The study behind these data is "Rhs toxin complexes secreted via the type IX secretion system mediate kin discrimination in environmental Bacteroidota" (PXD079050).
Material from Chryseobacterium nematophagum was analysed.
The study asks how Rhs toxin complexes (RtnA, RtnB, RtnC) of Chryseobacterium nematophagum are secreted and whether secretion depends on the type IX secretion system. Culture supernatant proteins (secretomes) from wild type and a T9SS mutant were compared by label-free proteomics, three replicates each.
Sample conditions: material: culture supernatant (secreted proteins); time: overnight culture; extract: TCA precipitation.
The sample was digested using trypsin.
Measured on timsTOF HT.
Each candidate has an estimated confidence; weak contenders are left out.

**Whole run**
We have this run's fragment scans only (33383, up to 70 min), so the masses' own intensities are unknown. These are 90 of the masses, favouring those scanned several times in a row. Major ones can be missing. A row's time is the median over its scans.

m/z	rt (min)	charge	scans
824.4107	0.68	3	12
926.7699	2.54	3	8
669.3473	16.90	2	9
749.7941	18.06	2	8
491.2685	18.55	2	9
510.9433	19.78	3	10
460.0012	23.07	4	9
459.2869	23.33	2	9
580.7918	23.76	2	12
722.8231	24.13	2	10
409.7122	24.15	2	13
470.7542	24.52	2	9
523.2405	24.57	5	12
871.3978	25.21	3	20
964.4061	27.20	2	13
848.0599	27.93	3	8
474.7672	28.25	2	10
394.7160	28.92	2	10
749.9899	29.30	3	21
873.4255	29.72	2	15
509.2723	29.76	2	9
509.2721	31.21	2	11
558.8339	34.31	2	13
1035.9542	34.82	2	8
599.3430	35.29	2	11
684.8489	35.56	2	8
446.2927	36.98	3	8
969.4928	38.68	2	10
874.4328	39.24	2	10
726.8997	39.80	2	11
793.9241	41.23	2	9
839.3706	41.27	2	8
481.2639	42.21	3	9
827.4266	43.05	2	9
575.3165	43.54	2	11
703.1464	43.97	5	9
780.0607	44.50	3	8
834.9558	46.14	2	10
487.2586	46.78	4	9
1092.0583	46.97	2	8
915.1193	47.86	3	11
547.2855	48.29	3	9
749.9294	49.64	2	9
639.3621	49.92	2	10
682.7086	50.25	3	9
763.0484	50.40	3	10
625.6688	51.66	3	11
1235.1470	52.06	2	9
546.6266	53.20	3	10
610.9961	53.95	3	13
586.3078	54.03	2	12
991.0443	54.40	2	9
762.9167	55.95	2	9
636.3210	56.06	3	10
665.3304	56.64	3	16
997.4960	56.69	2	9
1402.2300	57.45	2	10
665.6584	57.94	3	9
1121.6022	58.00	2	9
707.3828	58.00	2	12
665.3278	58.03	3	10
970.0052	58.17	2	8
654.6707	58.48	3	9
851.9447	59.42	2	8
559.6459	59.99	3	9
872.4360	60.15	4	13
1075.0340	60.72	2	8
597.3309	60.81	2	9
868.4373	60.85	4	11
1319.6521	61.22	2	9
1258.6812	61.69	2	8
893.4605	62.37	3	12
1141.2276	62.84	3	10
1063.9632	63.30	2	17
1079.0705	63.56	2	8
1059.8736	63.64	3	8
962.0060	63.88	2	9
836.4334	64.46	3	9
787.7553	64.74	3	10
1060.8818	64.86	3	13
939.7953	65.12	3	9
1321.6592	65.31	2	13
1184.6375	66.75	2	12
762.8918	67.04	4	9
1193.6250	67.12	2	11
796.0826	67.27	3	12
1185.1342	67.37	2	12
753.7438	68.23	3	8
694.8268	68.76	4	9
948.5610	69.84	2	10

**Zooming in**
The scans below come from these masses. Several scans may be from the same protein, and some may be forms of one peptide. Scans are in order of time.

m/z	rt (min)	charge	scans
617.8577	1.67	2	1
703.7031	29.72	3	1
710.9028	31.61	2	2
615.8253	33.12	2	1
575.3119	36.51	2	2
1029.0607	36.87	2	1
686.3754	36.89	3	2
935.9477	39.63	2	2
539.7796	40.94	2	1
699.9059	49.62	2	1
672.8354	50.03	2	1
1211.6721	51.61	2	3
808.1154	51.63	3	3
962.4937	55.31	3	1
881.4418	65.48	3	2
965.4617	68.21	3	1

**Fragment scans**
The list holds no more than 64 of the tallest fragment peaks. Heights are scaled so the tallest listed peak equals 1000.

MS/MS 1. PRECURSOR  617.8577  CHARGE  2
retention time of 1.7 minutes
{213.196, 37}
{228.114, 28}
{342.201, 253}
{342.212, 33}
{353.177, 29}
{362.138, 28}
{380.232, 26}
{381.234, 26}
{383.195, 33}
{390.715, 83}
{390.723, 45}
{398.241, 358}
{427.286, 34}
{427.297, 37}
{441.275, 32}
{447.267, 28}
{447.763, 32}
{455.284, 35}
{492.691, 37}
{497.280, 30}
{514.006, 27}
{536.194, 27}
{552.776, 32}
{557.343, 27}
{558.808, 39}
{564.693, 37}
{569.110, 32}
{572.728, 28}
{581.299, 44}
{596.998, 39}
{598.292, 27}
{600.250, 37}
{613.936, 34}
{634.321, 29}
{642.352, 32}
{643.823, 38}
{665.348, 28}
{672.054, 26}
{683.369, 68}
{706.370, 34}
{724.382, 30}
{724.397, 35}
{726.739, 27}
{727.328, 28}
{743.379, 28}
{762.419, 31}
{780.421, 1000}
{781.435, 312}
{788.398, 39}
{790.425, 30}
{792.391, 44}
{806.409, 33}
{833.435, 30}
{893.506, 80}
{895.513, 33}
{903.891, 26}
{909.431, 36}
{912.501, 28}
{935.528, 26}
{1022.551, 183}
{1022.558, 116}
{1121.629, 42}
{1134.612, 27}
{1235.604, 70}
Best hit: IVELAKDATFK [0.30]; else other [0.70]
Peak identities: 342.20 -> b3; 390.72 -> y7^2; 455.28 -> b4; 581.30 -> y5; 762.42 -> y7-H2O; 780.42 -> y7; 893.51 -> y8; 1022.55 -> y9; 1121.63 -> y10

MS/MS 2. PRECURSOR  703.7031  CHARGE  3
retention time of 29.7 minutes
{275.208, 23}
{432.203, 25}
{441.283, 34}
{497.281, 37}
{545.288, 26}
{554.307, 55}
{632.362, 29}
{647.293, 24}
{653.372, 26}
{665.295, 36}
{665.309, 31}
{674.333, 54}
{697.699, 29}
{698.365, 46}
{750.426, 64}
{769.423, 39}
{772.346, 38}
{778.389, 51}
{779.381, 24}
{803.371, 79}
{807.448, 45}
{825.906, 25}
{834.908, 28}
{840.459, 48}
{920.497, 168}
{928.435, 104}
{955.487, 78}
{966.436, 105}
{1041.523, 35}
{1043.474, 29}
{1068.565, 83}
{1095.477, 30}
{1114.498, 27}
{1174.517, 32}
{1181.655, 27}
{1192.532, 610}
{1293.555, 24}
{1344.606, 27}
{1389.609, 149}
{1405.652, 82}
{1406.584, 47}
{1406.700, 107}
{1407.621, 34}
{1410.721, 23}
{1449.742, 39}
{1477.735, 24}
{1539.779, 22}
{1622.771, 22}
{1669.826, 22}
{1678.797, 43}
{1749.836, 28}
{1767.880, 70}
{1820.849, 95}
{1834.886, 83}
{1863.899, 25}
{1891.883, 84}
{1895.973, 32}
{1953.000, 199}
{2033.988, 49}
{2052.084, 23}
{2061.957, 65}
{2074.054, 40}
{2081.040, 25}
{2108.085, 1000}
Best hit: GVGKVEENDILDAHLEDKK [0.99]
Peak identities: 275.21 -> y2; 441.28 -> b5; 632.36 -> y5; 697.70 -> p-H2O^3; 769.42 -> y6; 825.91 -> y14-H2O^2; 834.91 -> y14^2; 840.46 -> y7; 928.44 -> b9; 955.49 -> y8; 1041.52 -> b10; 1068.57 -> y9; 1181.66 -> y10; 1410.72 -> y12; 1449.74 -> a14; 1477.74 -> b14; 1539.78 -> y13; 1767.88 -> y15; 1834.89 -> b17; 1895.97 -> y16; 1953.00 -> y17

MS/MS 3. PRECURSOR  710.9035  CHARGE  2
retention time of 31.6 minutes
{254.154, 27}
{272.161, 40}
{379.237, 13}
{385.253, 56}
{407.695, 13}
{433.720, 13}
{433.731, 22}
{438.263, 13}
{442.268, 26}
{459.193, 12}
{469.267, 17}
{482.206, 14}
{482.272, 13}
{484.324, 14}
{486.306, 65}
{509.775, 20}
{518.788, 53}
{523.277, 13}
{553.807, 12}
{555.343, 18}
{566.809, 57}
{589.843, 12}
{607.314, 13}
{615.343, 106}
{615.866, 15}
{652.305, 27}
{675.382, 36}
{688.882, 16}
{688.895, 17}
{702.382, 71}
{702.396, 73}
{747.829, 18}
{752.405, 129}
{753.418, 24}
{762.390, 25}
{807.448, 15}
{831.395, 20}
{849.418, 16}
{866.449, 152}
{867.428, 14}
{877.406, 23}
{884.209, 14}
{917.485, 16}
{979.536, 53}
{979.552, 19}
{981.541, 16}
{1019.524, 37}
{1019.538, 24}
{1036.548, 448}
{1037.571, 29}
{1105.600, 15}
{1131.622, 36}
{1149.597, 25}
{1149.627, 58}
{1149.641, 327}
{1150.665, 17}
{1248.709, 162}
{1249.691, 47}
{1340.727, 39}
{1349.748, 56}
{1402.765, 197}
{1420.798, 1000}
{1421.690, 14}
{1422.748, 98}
Best hit: ATVIGLNHETPLR [0.99]
Peak identities: 254.15 -> b3-H2O; 272.16 -> b3; 385.25 -> y3; 433.73 -> y7^2; 442.27 -> b5; 486.31 -> y4; 509.78 -> b10-H2O^2; 518.79 -> y9^2; 555.34 -> b6; 566.81 -> y10-NH3^2; 615.34 -> y5; 675.38 -> y12^2; 702.38 -> p-NH3^2; 752.41 -> y6; 849.42 -> y7-NH3; 866.45 -> y7; 917.49 -> b9-H2O; 979.54 -> y8; 1019.52 -> b10-NH3; 1036.55 -> b10; 1131.62 -> y10-H2O; 1149.64 -> y10; 1248.71 -> y11; 1349.75 -> y12; 1420.80 -> p

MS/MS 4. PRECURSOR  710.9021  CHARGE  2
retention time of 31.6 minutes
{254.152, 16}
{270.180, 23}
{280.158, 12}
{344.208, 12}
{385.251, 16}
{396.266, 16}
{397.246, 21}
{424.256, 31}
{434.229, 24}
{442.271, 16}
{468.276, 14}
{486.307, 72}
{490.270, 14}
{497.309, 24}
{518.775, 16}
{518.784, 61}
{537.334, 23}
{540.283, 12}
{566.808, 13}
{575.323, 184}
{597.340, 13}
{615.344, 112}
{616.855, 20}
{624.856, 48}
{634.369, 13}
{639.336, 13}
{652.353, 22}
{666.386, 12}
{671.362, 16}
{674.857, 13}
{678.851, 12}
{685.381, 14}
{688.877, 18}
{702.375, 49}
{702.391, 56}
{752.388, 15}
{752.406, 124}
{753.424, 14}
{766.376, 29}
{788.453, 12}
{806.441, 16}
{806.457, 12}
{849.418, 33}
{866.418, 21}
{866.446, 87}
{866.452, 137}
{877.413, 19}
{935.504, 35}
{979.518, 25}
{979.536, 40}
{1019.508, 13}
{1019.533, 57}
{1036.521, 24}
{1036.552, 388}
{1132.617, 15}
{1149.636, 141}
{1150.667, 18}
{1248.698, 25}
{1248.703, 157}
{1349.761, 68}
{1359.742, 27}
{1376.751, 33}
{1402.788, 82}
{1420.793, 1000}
Same precursor as scan 3 and at about the same time. Recurring here: that scan's y5, y6, y7, y8, y9^2, y10, y11 and y12.
Best hit: ATVIGLNHETPLR [0.99]
Peak identities: 254.15 -> b3-H2O; 270.18 -> internal VIG; 385.25 -> b4; 424.26 -> b5-H2O; 442.27 -> b5; 486.31 -> y4; 490.27 -> y8^2; 518.78 -> b10^2; 518.78 -> y9^2; 537.33 -> b6-H2O; 566.81 -> y10-NH3^2; 575.32 -> y10^2; 597.34 -> y5-H2O; 615.34 -> y5; 624.86 -> y11^2; 666.39 -> y12-H2O^2; 702.39 -> p-NH3^2; 752.41 -> y6; 788.45 -> b8-H2O; 806.46 -> b8; 849.42 -> y7-NH3; 866.45 -> y7; 935.50 -> b9; 979.54 -> y8; 1019.51 -> b10-NH3; 1019.53 -> y9-NH3; 1036.55 -> b10; 1132.62 -> y10-NH3; 1149.64 -> y10; 1248.70 -> y11; 1349.76 -> y12; 1420.79 -> p

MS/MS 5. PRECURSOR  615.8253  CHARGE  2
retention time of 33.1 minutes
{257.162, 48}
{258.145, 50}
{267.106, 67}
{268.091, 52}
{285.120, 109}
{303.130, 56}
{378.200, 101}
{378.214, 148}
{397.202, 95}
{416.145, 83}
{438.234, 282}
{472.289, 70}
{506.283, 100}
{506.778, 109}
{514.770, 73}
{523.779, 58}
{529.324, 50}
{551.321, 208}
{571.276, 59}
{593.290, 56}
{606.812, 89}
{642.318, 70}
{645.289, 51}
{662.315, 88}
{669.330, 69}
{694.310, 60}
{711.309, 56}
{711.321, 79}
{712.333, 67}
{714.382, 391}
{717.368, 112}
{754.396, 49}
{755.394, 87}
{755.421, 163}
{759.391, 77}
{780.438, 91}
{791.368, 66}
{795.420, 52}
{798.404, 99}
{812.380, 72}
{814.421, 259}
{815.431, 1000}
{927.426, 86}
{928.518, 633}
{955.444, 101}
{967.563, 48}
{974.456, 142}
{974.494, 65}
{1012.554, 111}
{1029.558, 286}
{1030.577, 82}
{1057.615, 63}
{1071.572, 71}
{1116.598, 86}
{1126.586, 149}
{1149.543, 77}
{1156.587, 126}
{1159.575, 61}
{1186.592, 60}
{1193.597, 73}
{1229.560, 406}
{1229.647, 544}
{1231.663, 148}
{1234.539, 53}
Best hit: NSTLTYLYQK [0.99]
Peak identities: 257.16 -> y2-H2O; 258.15 -> y2-NH3; 285.12 -> b3-H2O; 303.13 -> b3; 378.20 -> internal LTY; 438.23 -> y3; 506.28 -> y8-H2O^2; 506.78 -> y8-NH3^2; 551.32 -> y4; 606.81 -> p-H2O^2; 662.32 -> b6-H2O; 714.38 -> y5; 798.40 -> y6-NH3; 815.43 -> y6; 928.52 -> y7; 1012.55 -> y8-NH3; 1029.56 -> y8; 1116.60 -> y9

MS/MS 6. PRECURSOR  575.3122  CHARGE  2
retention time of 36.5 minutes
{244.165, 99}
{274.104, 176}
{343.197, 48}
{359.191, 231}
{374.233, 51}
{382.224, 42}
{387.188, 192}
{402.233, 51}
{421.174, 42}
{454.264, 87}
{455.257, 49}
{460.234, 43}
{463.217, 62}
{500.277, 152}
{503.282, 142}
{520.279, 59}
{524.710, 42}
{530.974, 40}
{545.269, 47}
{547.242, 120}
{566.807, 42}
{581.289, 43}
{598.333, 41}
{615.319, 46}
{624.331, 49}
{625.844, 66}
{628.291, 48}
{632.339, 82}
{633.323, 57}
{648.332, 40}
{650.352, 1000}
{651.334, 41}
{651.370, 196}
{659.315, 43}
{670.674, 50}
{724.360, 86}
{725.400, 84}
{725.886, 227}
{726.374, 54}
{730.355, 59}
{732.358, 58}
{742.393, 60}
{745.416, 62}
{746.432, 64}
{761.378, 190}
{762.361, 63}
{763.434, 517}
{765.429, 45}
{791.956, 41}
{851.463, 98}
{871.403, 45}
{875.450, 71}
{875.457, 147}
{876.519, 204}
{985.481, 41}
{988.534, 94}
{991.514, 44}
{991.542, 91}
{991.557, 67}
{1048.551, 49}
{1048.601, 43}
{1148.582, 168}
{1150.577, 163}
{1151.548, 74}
Best hit: TGDLIFTGTPK [0.99]
Peak identities: 244.17 -> y2; 274.10 -> b3; 359.19 -> a4; 382.22 -> y7^2; 387.19 -> b4; 402.23 -> y4; 500.28 -> b5; 503.28 -> y5; 566.81 -> p-NH3^2; 632.34 -> y6-H2O; 633.32 -> y6-NH3; 650.35 -> y6; 745.42 -> y7-H2O; 763.43 -> y7; 876.52 -> y8; 985.48 -> b10-H2O; 991.54 -> y9; 1048.55 -> y10

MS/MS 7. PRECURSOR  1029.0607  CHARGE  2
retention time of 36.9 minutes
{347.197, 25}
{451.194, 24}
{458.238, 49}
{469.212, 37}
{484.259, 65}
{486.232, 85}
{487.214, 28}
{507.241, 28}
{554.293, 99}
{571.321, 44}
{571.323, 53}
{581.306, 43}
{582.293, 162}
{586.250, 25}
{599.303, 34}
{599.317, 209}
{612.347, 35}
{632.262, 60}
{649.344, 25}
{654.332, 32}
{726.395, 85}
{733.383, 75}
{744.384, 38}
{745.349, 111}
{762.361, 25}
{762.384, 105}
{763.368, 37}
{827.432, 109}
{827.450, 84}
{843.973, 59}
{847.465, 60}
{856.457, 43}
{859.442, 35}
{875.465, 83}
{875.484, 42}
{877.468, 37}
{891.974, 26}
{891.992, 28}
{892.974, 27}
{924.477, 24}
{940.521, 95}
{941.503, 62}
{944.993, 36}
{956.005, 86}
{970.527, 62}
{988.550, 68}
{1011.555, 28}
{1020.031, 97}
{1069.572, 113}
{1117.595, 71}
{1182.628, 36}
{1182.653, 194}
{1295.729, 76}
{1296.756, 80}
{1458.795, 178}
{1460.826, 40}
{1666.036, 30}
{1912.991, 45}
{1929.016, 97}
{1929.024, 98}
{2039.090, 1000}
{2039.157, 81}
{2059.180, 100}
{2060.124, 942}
Best hit: LGNSNIYIIELTNKHAEK [0.99]
Peak identities: 347.20 -> y3; 458.24 -> a5; 469.21 -> b5-NH3; 484.26 -> y4; 486.23 -> b5; 571.32 -> a6; 581.31 -> b6-H2O; 582.29 -> b6-NH3; 599.32 -> b6; 612.35 -> y5; 726.40 -> y6; 745.35 -> b7-NH3; 762.38 -> b7; 827.43 -> y7; 847.47 -> b15-NH3^2; 875.47 -> b8; 940.52 -> y8; 956.01 -> b17^2; 970.53 -> b9-H2O; 988.55 -> b9; 1069.57 -> y9; 1117.60 -> b10; 1182.65 -> y10; 1295.73 -> y11; 1458.80 -> y12

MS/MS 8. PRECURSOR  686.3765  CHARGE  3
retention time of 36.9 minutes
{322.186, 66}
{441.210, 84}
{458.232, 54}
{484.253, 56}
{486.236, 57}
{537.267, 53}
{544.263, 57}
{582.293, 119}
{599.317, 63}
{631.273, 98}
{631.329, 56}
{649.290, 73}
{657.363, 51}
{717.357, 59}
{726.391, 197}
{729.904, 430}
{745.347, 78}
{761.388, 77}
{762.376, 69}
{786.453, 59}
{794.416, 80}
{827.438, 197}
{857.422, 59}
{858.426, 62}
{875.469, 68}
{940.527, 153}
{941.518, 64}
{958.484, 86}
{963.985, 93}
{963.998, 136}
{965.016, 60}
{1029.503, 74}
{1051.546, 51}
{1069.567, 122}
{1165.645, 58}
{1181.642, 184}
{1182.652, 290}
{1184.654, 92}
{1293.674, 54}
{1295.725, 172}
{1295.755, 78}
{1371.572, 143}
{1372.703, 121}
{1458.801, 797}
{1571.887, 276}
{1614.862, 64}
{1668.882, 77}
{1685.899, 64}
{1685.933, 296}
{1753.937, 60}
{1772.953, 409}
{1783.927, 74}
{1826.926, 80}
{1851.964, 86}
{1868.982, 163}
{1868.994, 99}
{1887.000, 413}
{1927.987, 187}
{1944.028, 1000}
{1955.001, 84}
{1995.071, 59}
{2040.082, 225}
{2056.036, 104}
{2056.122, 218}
The same neutral mass as scan 7, in a different charge state and at about the same time. Recurring here: scan 7's y4, y6, y7, y8, y9, y10, y11 and y12.
Best hit: LGNSNIYIIELTNKHAEK [0.99]
Peak identities: 484.25 -> y4; 486.24 -> b5; 582.29 -> b6-NH3; 599.32 -> b6; 726.39 -> y6; 729.90 -> y12^2; 745.35 -> b7-NH3; 762.38 -> b7; 786.45 -> y13^2; 827.44 -> y7; 875.47 -> b8; 940.53 -> y8; 964.00 -> y17-NH3^2; 1051.55 -> y9-H2O; 1069.57 -> y9; 1182.65 -> y10; 1295.73 -> y11; 1458.80 -> y12; 1571.89 -> y13; 1668.88 -> y14-NH3; 1685.93 -> y14; 1772.95 -> y15; 1868.98 -> y16-H2O; 1887.00 -> y16; 1944.03 -> y17

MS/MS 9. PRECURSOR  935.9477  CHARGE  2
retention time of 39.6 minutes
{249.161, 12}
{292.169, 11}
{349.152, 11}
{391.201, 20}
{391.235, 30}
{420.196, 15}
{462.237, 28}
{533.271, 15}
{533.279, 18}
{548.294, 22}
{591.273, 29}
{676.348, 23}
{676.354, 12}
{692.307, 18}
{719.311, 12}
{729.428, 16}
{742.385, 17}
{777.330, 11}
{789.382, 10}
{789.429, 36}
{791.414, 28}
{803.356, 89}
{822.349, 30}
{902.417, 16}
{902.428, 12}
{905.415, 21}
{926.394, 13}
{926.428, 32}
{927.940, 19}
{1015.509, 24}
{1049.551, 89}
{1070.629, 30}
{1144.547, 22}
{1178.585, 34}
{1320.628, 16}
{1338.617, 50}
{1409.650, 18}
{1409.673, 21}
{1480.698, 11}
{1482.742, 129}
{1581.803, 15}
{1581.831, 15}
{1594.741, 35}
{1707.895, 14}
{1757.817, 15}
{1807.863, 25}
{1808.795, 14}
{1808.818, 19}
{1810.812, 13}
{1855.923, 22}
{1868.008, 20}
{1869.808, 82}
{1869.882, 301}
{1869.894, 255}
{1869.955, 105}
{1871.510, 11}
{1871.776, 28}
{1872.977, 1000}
Best hit: IYNAAC(cam)EPYLQQLC(cam)K [0.90]
Peak identities: 249.16 -> a2; 391.20 -> b3; 462.24 -> b4; 533.27 -> b5; 548.29 -> y4; 676.35 -> y5; 789.43 -> y6; 822.35 -> b7; 1049.55 -> y8; 1178.59 -> y9; 1320.63 -> y10-H2O; 1338.62 -> y10; 1409.65 -> y11; 1480.70 -> y12; 1594.74 -> y13; 1757.82 -> y14

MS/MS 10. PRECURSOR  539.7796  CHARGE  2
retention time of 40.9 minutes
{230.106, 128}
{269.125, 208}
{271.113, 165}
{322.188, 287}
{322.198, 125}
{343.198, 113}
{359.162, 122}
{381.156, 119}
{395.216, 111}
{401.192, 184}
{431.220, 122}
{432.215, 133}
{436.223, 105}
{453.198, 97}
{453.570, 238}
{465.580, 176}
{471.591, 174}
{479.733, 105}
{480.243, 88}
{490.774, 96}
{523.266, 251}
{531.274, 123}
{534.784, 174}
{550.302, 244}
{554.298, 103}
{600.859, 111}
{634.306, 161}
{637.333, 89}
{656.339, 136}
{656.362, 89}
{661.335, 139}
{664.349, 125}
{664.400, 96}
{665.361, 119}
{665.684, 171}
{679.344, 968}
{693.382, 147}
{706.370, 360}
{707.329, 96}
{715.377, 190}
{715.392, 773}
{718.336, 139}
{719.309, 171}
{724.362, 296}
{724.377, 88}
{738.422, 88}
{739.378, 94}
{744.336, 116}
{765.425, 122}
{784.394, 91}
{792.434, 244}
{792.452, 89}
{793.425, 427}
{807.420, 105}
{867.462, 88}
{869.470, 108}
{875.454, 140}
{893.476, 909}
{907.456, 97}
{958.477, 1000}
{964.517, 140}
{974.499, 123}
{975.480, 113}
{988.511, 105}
Best hit: NATIEDFIR [0.99]
Peak identities: 269.13 -> b3-H2O; 531.27 -> p-NH3^2; 550.30 -> y4; 661.34 -> y5-H2O; 679.34 -> y5; 792.43 -> y6; 875.45 -> y7-H2O; 893.48 -> y7; 964.52 -> y8

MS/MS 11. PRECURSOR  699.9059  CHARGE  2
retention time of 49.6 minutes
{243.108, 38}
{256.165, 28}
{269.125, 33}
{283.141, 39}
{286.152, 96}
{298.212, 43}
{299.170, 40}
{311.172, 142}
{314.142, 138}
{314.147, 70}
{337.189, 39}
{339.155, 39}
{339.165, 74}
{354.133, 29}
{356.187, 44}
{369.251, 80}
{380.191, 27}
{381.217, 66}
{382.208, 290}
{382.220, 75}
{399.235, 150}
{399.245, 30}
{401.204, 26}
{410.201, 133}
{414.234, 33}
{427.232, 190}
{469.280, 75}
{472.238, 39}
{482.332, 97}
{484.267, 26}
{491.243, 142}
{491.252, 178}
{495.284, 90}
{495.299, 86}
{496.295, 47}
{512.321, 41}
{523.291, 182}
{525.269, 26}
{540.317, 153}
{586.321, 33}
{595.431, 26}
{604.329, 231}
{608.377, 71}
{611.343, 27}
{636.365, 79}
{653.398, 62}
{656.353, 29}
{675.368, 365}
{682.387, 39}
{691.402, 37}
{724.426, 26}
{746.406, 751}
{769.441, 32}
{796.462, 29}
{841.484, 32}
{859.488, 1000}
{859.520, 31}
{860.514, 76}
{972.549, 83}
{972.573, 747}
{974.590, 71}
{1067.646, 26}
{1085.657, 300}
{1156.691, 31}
Best hit: AGNALLIAALSAEGK [0.99]
Peak identities: 243.11 -> b3; 256.17 -> internal IAA; 286.15 -> a4; 298.21 -> internal ALL; 299.17 -> internal NAL; 314.15 -> b4; 369.25 -> internal LIAA; 399.24 -> a5; 401.20 -> internal LSAE; 410.20 -> b5-NH3; 427.23 -> b5; 491.24 -> y5; 512.32 -> a6; 523.29 -> b6-NH3; 540.32 -> b6; 586.32 -> y6-H2O; 604.33 -> y6; 636.37 -> b7-NH3; 653.40 -> b7; 675.37 -> y7; 724.43 -> b8; 746.41 -> y8; 841.48 -> y9-H2O; 859.49 -> y9; 972.57 -> y10; 1067.65 -> y11-H2O; 1085.66 -> y11; 1156.69 -> y12

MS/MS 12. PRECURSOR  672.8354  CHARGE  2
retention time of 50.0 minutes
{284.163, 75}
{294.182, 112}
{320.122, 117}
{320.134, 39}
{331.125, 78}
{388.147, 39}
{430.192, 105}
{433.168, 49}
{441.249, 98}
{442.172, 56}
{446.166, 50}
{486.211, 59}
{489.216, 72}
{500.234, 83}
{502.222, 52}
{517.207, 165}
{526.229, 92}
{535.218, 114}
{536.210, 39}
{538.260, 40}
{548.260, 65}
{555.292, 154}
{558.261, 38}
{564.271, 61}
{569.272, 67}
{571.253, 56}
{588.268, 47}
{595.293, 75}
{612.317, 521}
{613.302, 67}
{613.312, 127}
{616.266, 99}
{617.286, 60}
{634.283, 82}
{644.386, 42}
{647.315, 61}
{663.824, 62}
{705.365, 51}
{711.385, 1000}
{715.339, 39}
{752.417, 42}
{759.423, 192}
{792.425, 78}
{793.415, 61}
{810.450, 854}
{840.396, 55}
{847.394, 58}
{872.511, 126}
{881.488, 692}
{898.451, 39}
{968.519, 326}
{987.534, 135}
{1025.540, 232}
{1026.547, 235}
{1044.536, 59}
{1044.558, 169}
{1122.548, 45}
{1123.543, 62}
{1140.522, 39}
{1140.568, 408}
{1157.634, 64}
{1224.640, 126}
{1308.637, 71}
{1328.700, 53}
Best hit: GFDGSAVVGNFFK [0.99]
Peak identities: 294.18 -> y2; 320.12 -> b3; 331.13 -> internal DGSA; 441.25 -> y3; 446.17 -> b5-H2O; 517.21 -> b6-H2O; 535.22 -> b6; 538.26 -> y4-NH3; 555.29 -> y4; 595.29 -> y5-NH3; 612.32 -> y5; 616.27 -> b7-H2O; 634.28 -> b7; 663.82 -> p-H2O^2; 711.39 -> y6; 715.34 -> b8-H2O; 810.45 -> y7; 881.49 -> y8; 968.52 -> y9; 1025.54 -> y10; 1026.55 -> y10 13C; 1122.55 -> y11-H2O; 1123.54 -> y11-NH3; 1140.57 -> y11
Likely interfering peptide: STLGDIDALAELK (2+, m/z 673.37): 759.42 -> y7; 872.51 -> y8; 987.53 -> y9; 1044.56 -> y10; 1157.63 -> y11

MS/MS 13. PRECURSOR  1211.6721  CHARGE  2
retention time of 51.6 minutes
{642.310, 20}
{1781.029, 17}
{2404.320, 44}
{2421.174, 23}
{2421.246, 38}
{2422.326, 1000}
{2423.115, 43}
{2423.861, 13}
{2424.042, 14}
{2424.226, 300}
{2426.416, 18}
Best hit: ELGNEVPENPVIFIKPDTAVLK [0.60]; else other [0.40]
Peak identities: 642.31 -> b6; 1781.03 -> y16; 2422.33 -> p

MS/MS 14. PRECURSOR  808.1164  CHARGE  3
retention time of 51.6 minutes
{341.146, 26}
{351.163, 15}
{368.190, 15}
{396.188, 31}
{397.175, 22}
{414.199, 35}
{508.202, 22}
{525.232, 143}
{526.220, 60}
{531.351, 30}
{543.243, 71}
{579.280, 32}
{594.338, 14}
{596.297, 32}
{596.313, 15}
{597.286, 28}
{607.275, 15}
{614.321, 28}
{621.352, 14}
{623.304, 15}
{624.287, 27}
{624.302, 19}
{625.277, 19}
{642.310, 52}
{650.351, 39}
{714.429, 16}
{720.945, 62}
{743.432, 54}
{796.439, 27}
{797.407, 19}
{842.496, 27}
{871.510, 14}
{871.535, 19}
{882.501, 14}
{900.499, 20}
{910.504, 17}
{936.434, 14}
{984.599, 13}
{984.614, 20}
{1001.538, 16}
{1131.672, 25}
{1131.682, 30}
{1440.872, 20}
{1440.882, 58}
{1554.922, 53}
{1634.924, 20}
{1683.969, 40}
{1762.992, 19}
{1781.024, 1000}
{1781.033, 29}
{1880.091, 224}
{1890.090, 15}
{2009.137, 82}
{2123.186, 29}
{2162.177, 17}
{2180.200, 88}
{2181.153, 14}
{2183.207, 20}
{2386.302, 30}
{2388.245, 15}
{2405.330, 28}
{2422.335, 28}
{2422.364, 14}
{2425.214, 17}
Best hit: ELGNEVPENPVIFIKPDTAVLK [0.99]
Peak identities: 341.15 -> internal PEN; 396.19 -> b4-H2O; 397.18 -> b4-NH3; 414.20 -> b4; 525.23 -> b5-H2O; 526.22 -> b5-NH3; 531.35 -> y5; 543.24 -> b5; 624.30 -> b6-H2O; 642.31 -> b6; 650.35 -> internal PENPVI; 720.95 -> y13^2; 743.43 -> y7; 842.50 -> y15^2; 882.50 -> y16-NH3^2; 984.61 -> y9; 1131.68 -> y10; 1440.88 -> y13; 1554.92 -> y14; 1683.97 -> y15; 1781.02 -> y16; 1880.09 -> y17; 2009.14 -> y18; 2123.19 -> y19; 2162.18 -> y20-H2O; 2180.20 -> y20; 2422.34 -> p

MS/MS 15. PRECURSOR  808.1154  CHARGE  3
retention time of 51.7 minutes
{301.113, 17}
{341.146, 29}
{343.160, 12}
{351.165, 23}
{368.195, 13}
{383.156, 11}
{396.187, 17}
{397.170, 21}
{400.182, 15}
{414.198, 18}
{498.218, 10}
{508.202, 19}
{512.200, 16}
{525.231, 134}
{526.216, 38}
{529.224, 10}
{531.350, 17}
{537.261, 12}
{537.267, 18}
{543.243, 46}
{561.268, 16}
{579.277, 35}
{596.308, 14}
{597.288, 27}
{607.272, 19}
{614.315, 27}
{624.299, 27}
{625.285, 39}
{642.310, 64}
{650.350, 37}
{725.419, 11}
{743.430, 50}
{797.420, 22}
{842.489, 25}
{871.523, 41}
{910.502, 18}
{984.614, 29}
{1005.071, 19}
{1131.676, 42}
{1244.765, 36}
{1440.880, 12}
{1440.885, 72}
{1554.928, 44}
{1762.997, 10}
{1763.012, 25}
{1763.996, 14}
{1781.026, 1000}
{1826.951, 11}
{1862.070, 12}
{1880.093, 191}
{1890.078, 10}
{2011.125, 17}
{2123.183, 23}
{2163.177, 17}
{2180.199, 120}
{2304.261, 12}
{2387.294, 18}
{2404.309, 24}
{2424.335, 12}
The same precursor as scan 14 and at about the same time. The peaks in common include scan 14's y10, y13, y14, y15^2, y16, y17, y19 and y20.
Best hit: ELGNEVPENPVIFIKPDTAVLK [0.99]
Peak identities: 301.11 -> internal GNE; 341.15 -> internal PEN; 343.16 -> internal NEV; 396.19 -> b4-H2O; 397.17 -> b4-NH3; 400.18 -> internal GNEV; 414.20 -> b4; 525.23 -> b5-H2O; 526.22 -> b5-NH3; 531.35 -> y5; 537.27 -> internal PENPV; 543.24 -> b5; 614.32 -> a6; 624.30 -> b6-H2O; 625.29 -> b6-NH3; 642.31 -> b6; 650.35 -> internal PENPVI; 725.42 -> y7-H2O; 743.43 -> y7; 842.49 -> y15^2; 871.52 -> y8; 984.61 -> y9; 1005.07 -> y18^2; 1131.68 -> y10; 1244.77 -> y11; 1440.89 -> y13; 1554.93 -> y14; 1763.01 -> y16-H2O; 1764.00 -> y16-NH3; 1781.03 -> y16; 1862.07 -> y17-H2O; 1880.09 -> y17; 2123.18 -> y19; 2163.18 -> y20-NH3; 2180.20 -> y20

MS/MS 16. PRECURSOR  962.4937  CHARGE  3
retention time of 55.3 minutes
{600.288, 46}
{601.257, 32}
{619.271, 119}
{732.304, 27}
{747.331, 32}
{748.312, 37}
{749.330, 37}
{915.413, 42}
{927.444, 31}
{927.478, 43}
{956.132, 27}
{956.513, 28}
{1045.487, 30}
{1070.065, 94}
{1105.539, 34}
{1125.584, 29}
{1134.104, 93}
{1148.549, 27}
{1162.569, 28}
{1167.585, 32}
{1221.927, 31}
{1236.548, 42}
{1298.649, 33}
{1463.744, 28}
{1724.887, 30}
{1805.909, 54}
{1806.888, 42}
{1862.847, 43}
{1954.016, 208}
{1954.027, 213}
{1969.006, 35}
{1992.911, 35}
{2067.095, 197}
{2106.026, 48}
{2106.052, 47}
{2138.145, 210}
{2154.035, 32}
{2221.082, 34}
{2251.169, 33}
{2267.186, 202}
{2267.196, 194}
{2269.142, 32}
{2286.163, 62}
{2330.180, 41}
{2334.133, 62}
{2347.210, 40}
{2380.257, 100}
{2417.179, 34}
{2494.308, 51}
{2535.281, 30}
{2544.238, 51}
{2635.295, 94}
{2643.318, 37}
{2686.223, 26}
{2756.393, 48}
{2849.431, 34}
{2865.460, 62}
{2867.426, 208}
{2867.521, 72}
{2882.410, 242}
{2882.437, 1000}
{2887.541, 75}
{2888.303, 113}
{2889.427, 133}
Best hit: EDFNLEALPFSLLQNKNEVQHGNTK [0.90]
Peak identities: 601.26 -> b5-H2O; 619.27 -> b5; 748.31 -> b6; 915.41 -> b8-NH3; 1125.58 -> y20-NH3^2; 1134.10 -> y20^2; 1954.02 -> y17; 2067.10 -> y18; 2138.15 -> y19; 2267.19 -> y20; 2330.18 -> b20; 2380.26 -> y21; 2494.31 -> y22; 2756.39 -> y24

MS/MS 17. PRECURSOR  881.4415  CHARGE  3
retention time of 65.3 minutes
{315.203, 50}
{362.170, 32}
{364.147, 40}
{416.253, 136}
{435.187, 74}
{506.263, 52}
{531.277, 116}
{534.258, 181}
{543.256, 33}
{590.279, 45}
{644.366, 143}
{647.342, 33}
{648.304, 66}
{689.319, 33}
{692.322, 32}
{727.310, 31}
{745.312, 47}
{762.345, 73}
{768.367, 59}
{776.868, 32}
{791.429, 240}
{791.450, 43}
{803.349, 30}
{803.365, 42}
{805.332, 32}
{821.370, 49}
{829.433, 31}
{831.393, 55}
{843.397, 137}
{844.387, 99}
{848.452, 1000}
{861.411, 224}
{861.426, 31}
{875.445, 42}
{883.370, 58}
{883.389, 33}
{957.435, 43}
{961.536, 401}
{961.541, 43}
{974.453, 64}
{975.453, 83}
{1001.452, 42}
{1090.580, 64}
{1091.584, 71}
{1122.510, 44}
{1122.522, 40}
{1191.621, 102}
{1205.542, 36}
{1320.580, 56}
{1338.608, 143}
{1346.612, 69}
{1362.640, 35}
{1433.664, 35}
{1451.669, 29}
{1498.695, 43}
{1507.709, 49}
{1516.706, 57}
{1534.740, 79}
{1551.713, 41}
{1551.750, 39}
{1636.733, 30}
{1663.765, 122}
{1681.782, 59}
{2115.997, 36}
Best hit: ATFDVNNVNFTDLTELGFLDTPAK [0.99]
Peak identities: 315.20 -> y3; 362.17 -> internal FDV; 416.25 -> y4; 435.19 -> b4; 506.26 -> a5; 531.28 -> y5; 534.26 -> b5; 644.37 -> y6; 648.30 -> b6; 745.31 -> b7-NH3; 762.35 -> b7; 791.43 -> y7; 843.40 -> b8-H2O; 844.39 -> b8-NH3; 848.45 -> y8; 861.41 -> b8; 875.45 -> p-H2O^3; 957.44 -> b9-H2O; 961.54 -> y9; 975.45 -> b9; 1090.58 -> y10; 1091.58 -> y10 13C; 1122.52 -> b10; 1191.62 -> y11; 1205.54 -> b11-H2O; 1320.58 -> b12-H2O; 1338.61 -> b12; 1433.66 -> b13-H2O; 1451.67 -> b13; 1534.74 -> b14-H2O; 1663.77 -> b15-H2O; 1681.78 -> b15

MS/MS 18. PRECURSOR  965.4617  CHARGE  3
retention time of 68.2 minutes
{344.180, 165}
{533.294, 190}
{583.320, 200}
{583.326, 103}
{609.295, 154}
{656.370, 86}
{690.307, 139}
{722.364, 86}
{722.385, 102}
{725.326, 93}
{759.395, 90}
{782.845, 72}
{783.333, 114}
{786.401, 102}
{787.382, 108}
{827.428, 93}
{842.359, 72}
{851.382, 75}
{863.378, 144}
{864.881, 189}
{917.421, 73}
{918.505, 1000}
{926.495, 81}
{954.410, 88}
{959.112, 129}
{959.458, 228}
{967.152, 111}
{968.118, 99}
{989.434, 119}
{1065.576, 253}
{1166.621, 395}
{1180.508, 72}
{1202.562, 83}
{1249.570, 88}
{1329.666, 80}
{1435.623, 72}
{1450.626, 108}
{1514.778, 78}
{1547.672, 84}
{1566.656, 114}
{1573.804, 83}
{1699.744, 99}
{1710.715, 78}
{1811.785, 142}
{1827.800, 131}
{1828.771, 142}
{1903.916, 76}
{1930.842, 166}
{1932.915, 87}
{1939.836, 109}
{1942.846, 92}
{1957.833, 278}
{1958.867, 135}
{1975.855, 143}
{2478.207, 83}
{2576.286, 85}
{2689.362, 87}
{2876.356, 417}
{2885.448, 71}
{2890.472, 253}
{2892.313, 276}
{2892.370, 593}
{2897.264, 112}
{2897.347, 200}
Best hit: unknown
Several fragments fit a peptide of similar m/z: KNNGVC(cam)IMDFAEANYTFPVINSNFK (3+, m/z 965.13): 609.30 -> y5; 722.39 -> y6; 918.51 -> y8; 1065.58 -> y9; 1166.62 -> y10; 1975.86 -> b17

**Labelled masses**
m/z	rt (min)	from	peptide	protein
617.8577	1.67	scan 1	IVELAKDATFK (only a guess)	-
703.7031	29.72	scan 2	GVGKVEENDILDAHLEDKK	FAA hydrolase family protein (A0A3M7LCI9)
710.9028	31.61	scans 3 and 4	ATVIGLNHETPLR	murA
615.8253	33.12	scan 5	NSTLTYLYQK	Uncharacterized protein (A0A3M7L8M7)
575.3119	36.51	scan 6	TGDLIFTGTPK	FAA hydrolase family protein (A0A3M7LCI9)
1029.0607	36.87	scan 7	LGNSNIYIIELTNKHAEK	Uncharacterized protein (A0A3M7L8M7)
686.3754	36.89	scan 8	LGNSNIYIIELTNKHAEK	Uncharacterized protein (A0A3M7L8M7)
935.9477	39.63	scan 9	IYNAAC(cam)EPYLQQLC(cam)K	murA
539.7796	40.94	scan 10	NATIEDFIR	Uncharacterized protein (A0A3M7L8M7)
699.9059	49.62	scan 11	AGNALLIAALSAEGK	murA
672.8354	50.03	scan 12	GFDGSAVVGNFFK	FAA hydrolase family protein (A0A3M7LCI9)
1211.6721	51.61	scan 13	ELGNEVPENPVIFIKPDTAVLK (uncertain)	FAA hydrolase family protein (A0A3M7LCI9), if the peptide is right
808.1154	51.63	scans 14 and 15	ELGNEVPENPVIFIKPDTAVLK	FAA hydrolase family protein (A0A3M7LCI9)
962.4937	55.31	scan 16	EDFNLEALPFSLLQNKNEVQHGNTK	FAA hydrolase family protein (A0A3M7LCI9)
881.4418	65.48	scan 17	ATFDVNNVNFTDLTELGFLDTPAK	Uncharacterized protein (A0A3M7L8M7)
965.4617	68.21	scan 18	unassigned	-

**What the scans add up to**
- Scans 2, 6, 12, 14, 15 and 16: 5 peptides of FAA hydrolase family protein (D1632_06215, A0A3M7LCI9). These scans cover residues 16-37, 106-118, 120-144 and 165-194 of its 201 residues. Scan 13 may belong here too.
- Scans 3, 4, 9 and 11: 3 peptides of UDP-N-acetylglucosamine 1-carboxyvinyltransferase (murA, A0A3M7TIF0). These scans cover residues 190-204, 368-380 and 391-405 of its 435 residues.
- Scans 5, 7, 8, 10 and 17: 4 peptides of Uncharacterized protein (D1632_12115, A0A3M7L8M7). These scans cover residues 118-141 and 154-190 of its 192 residues.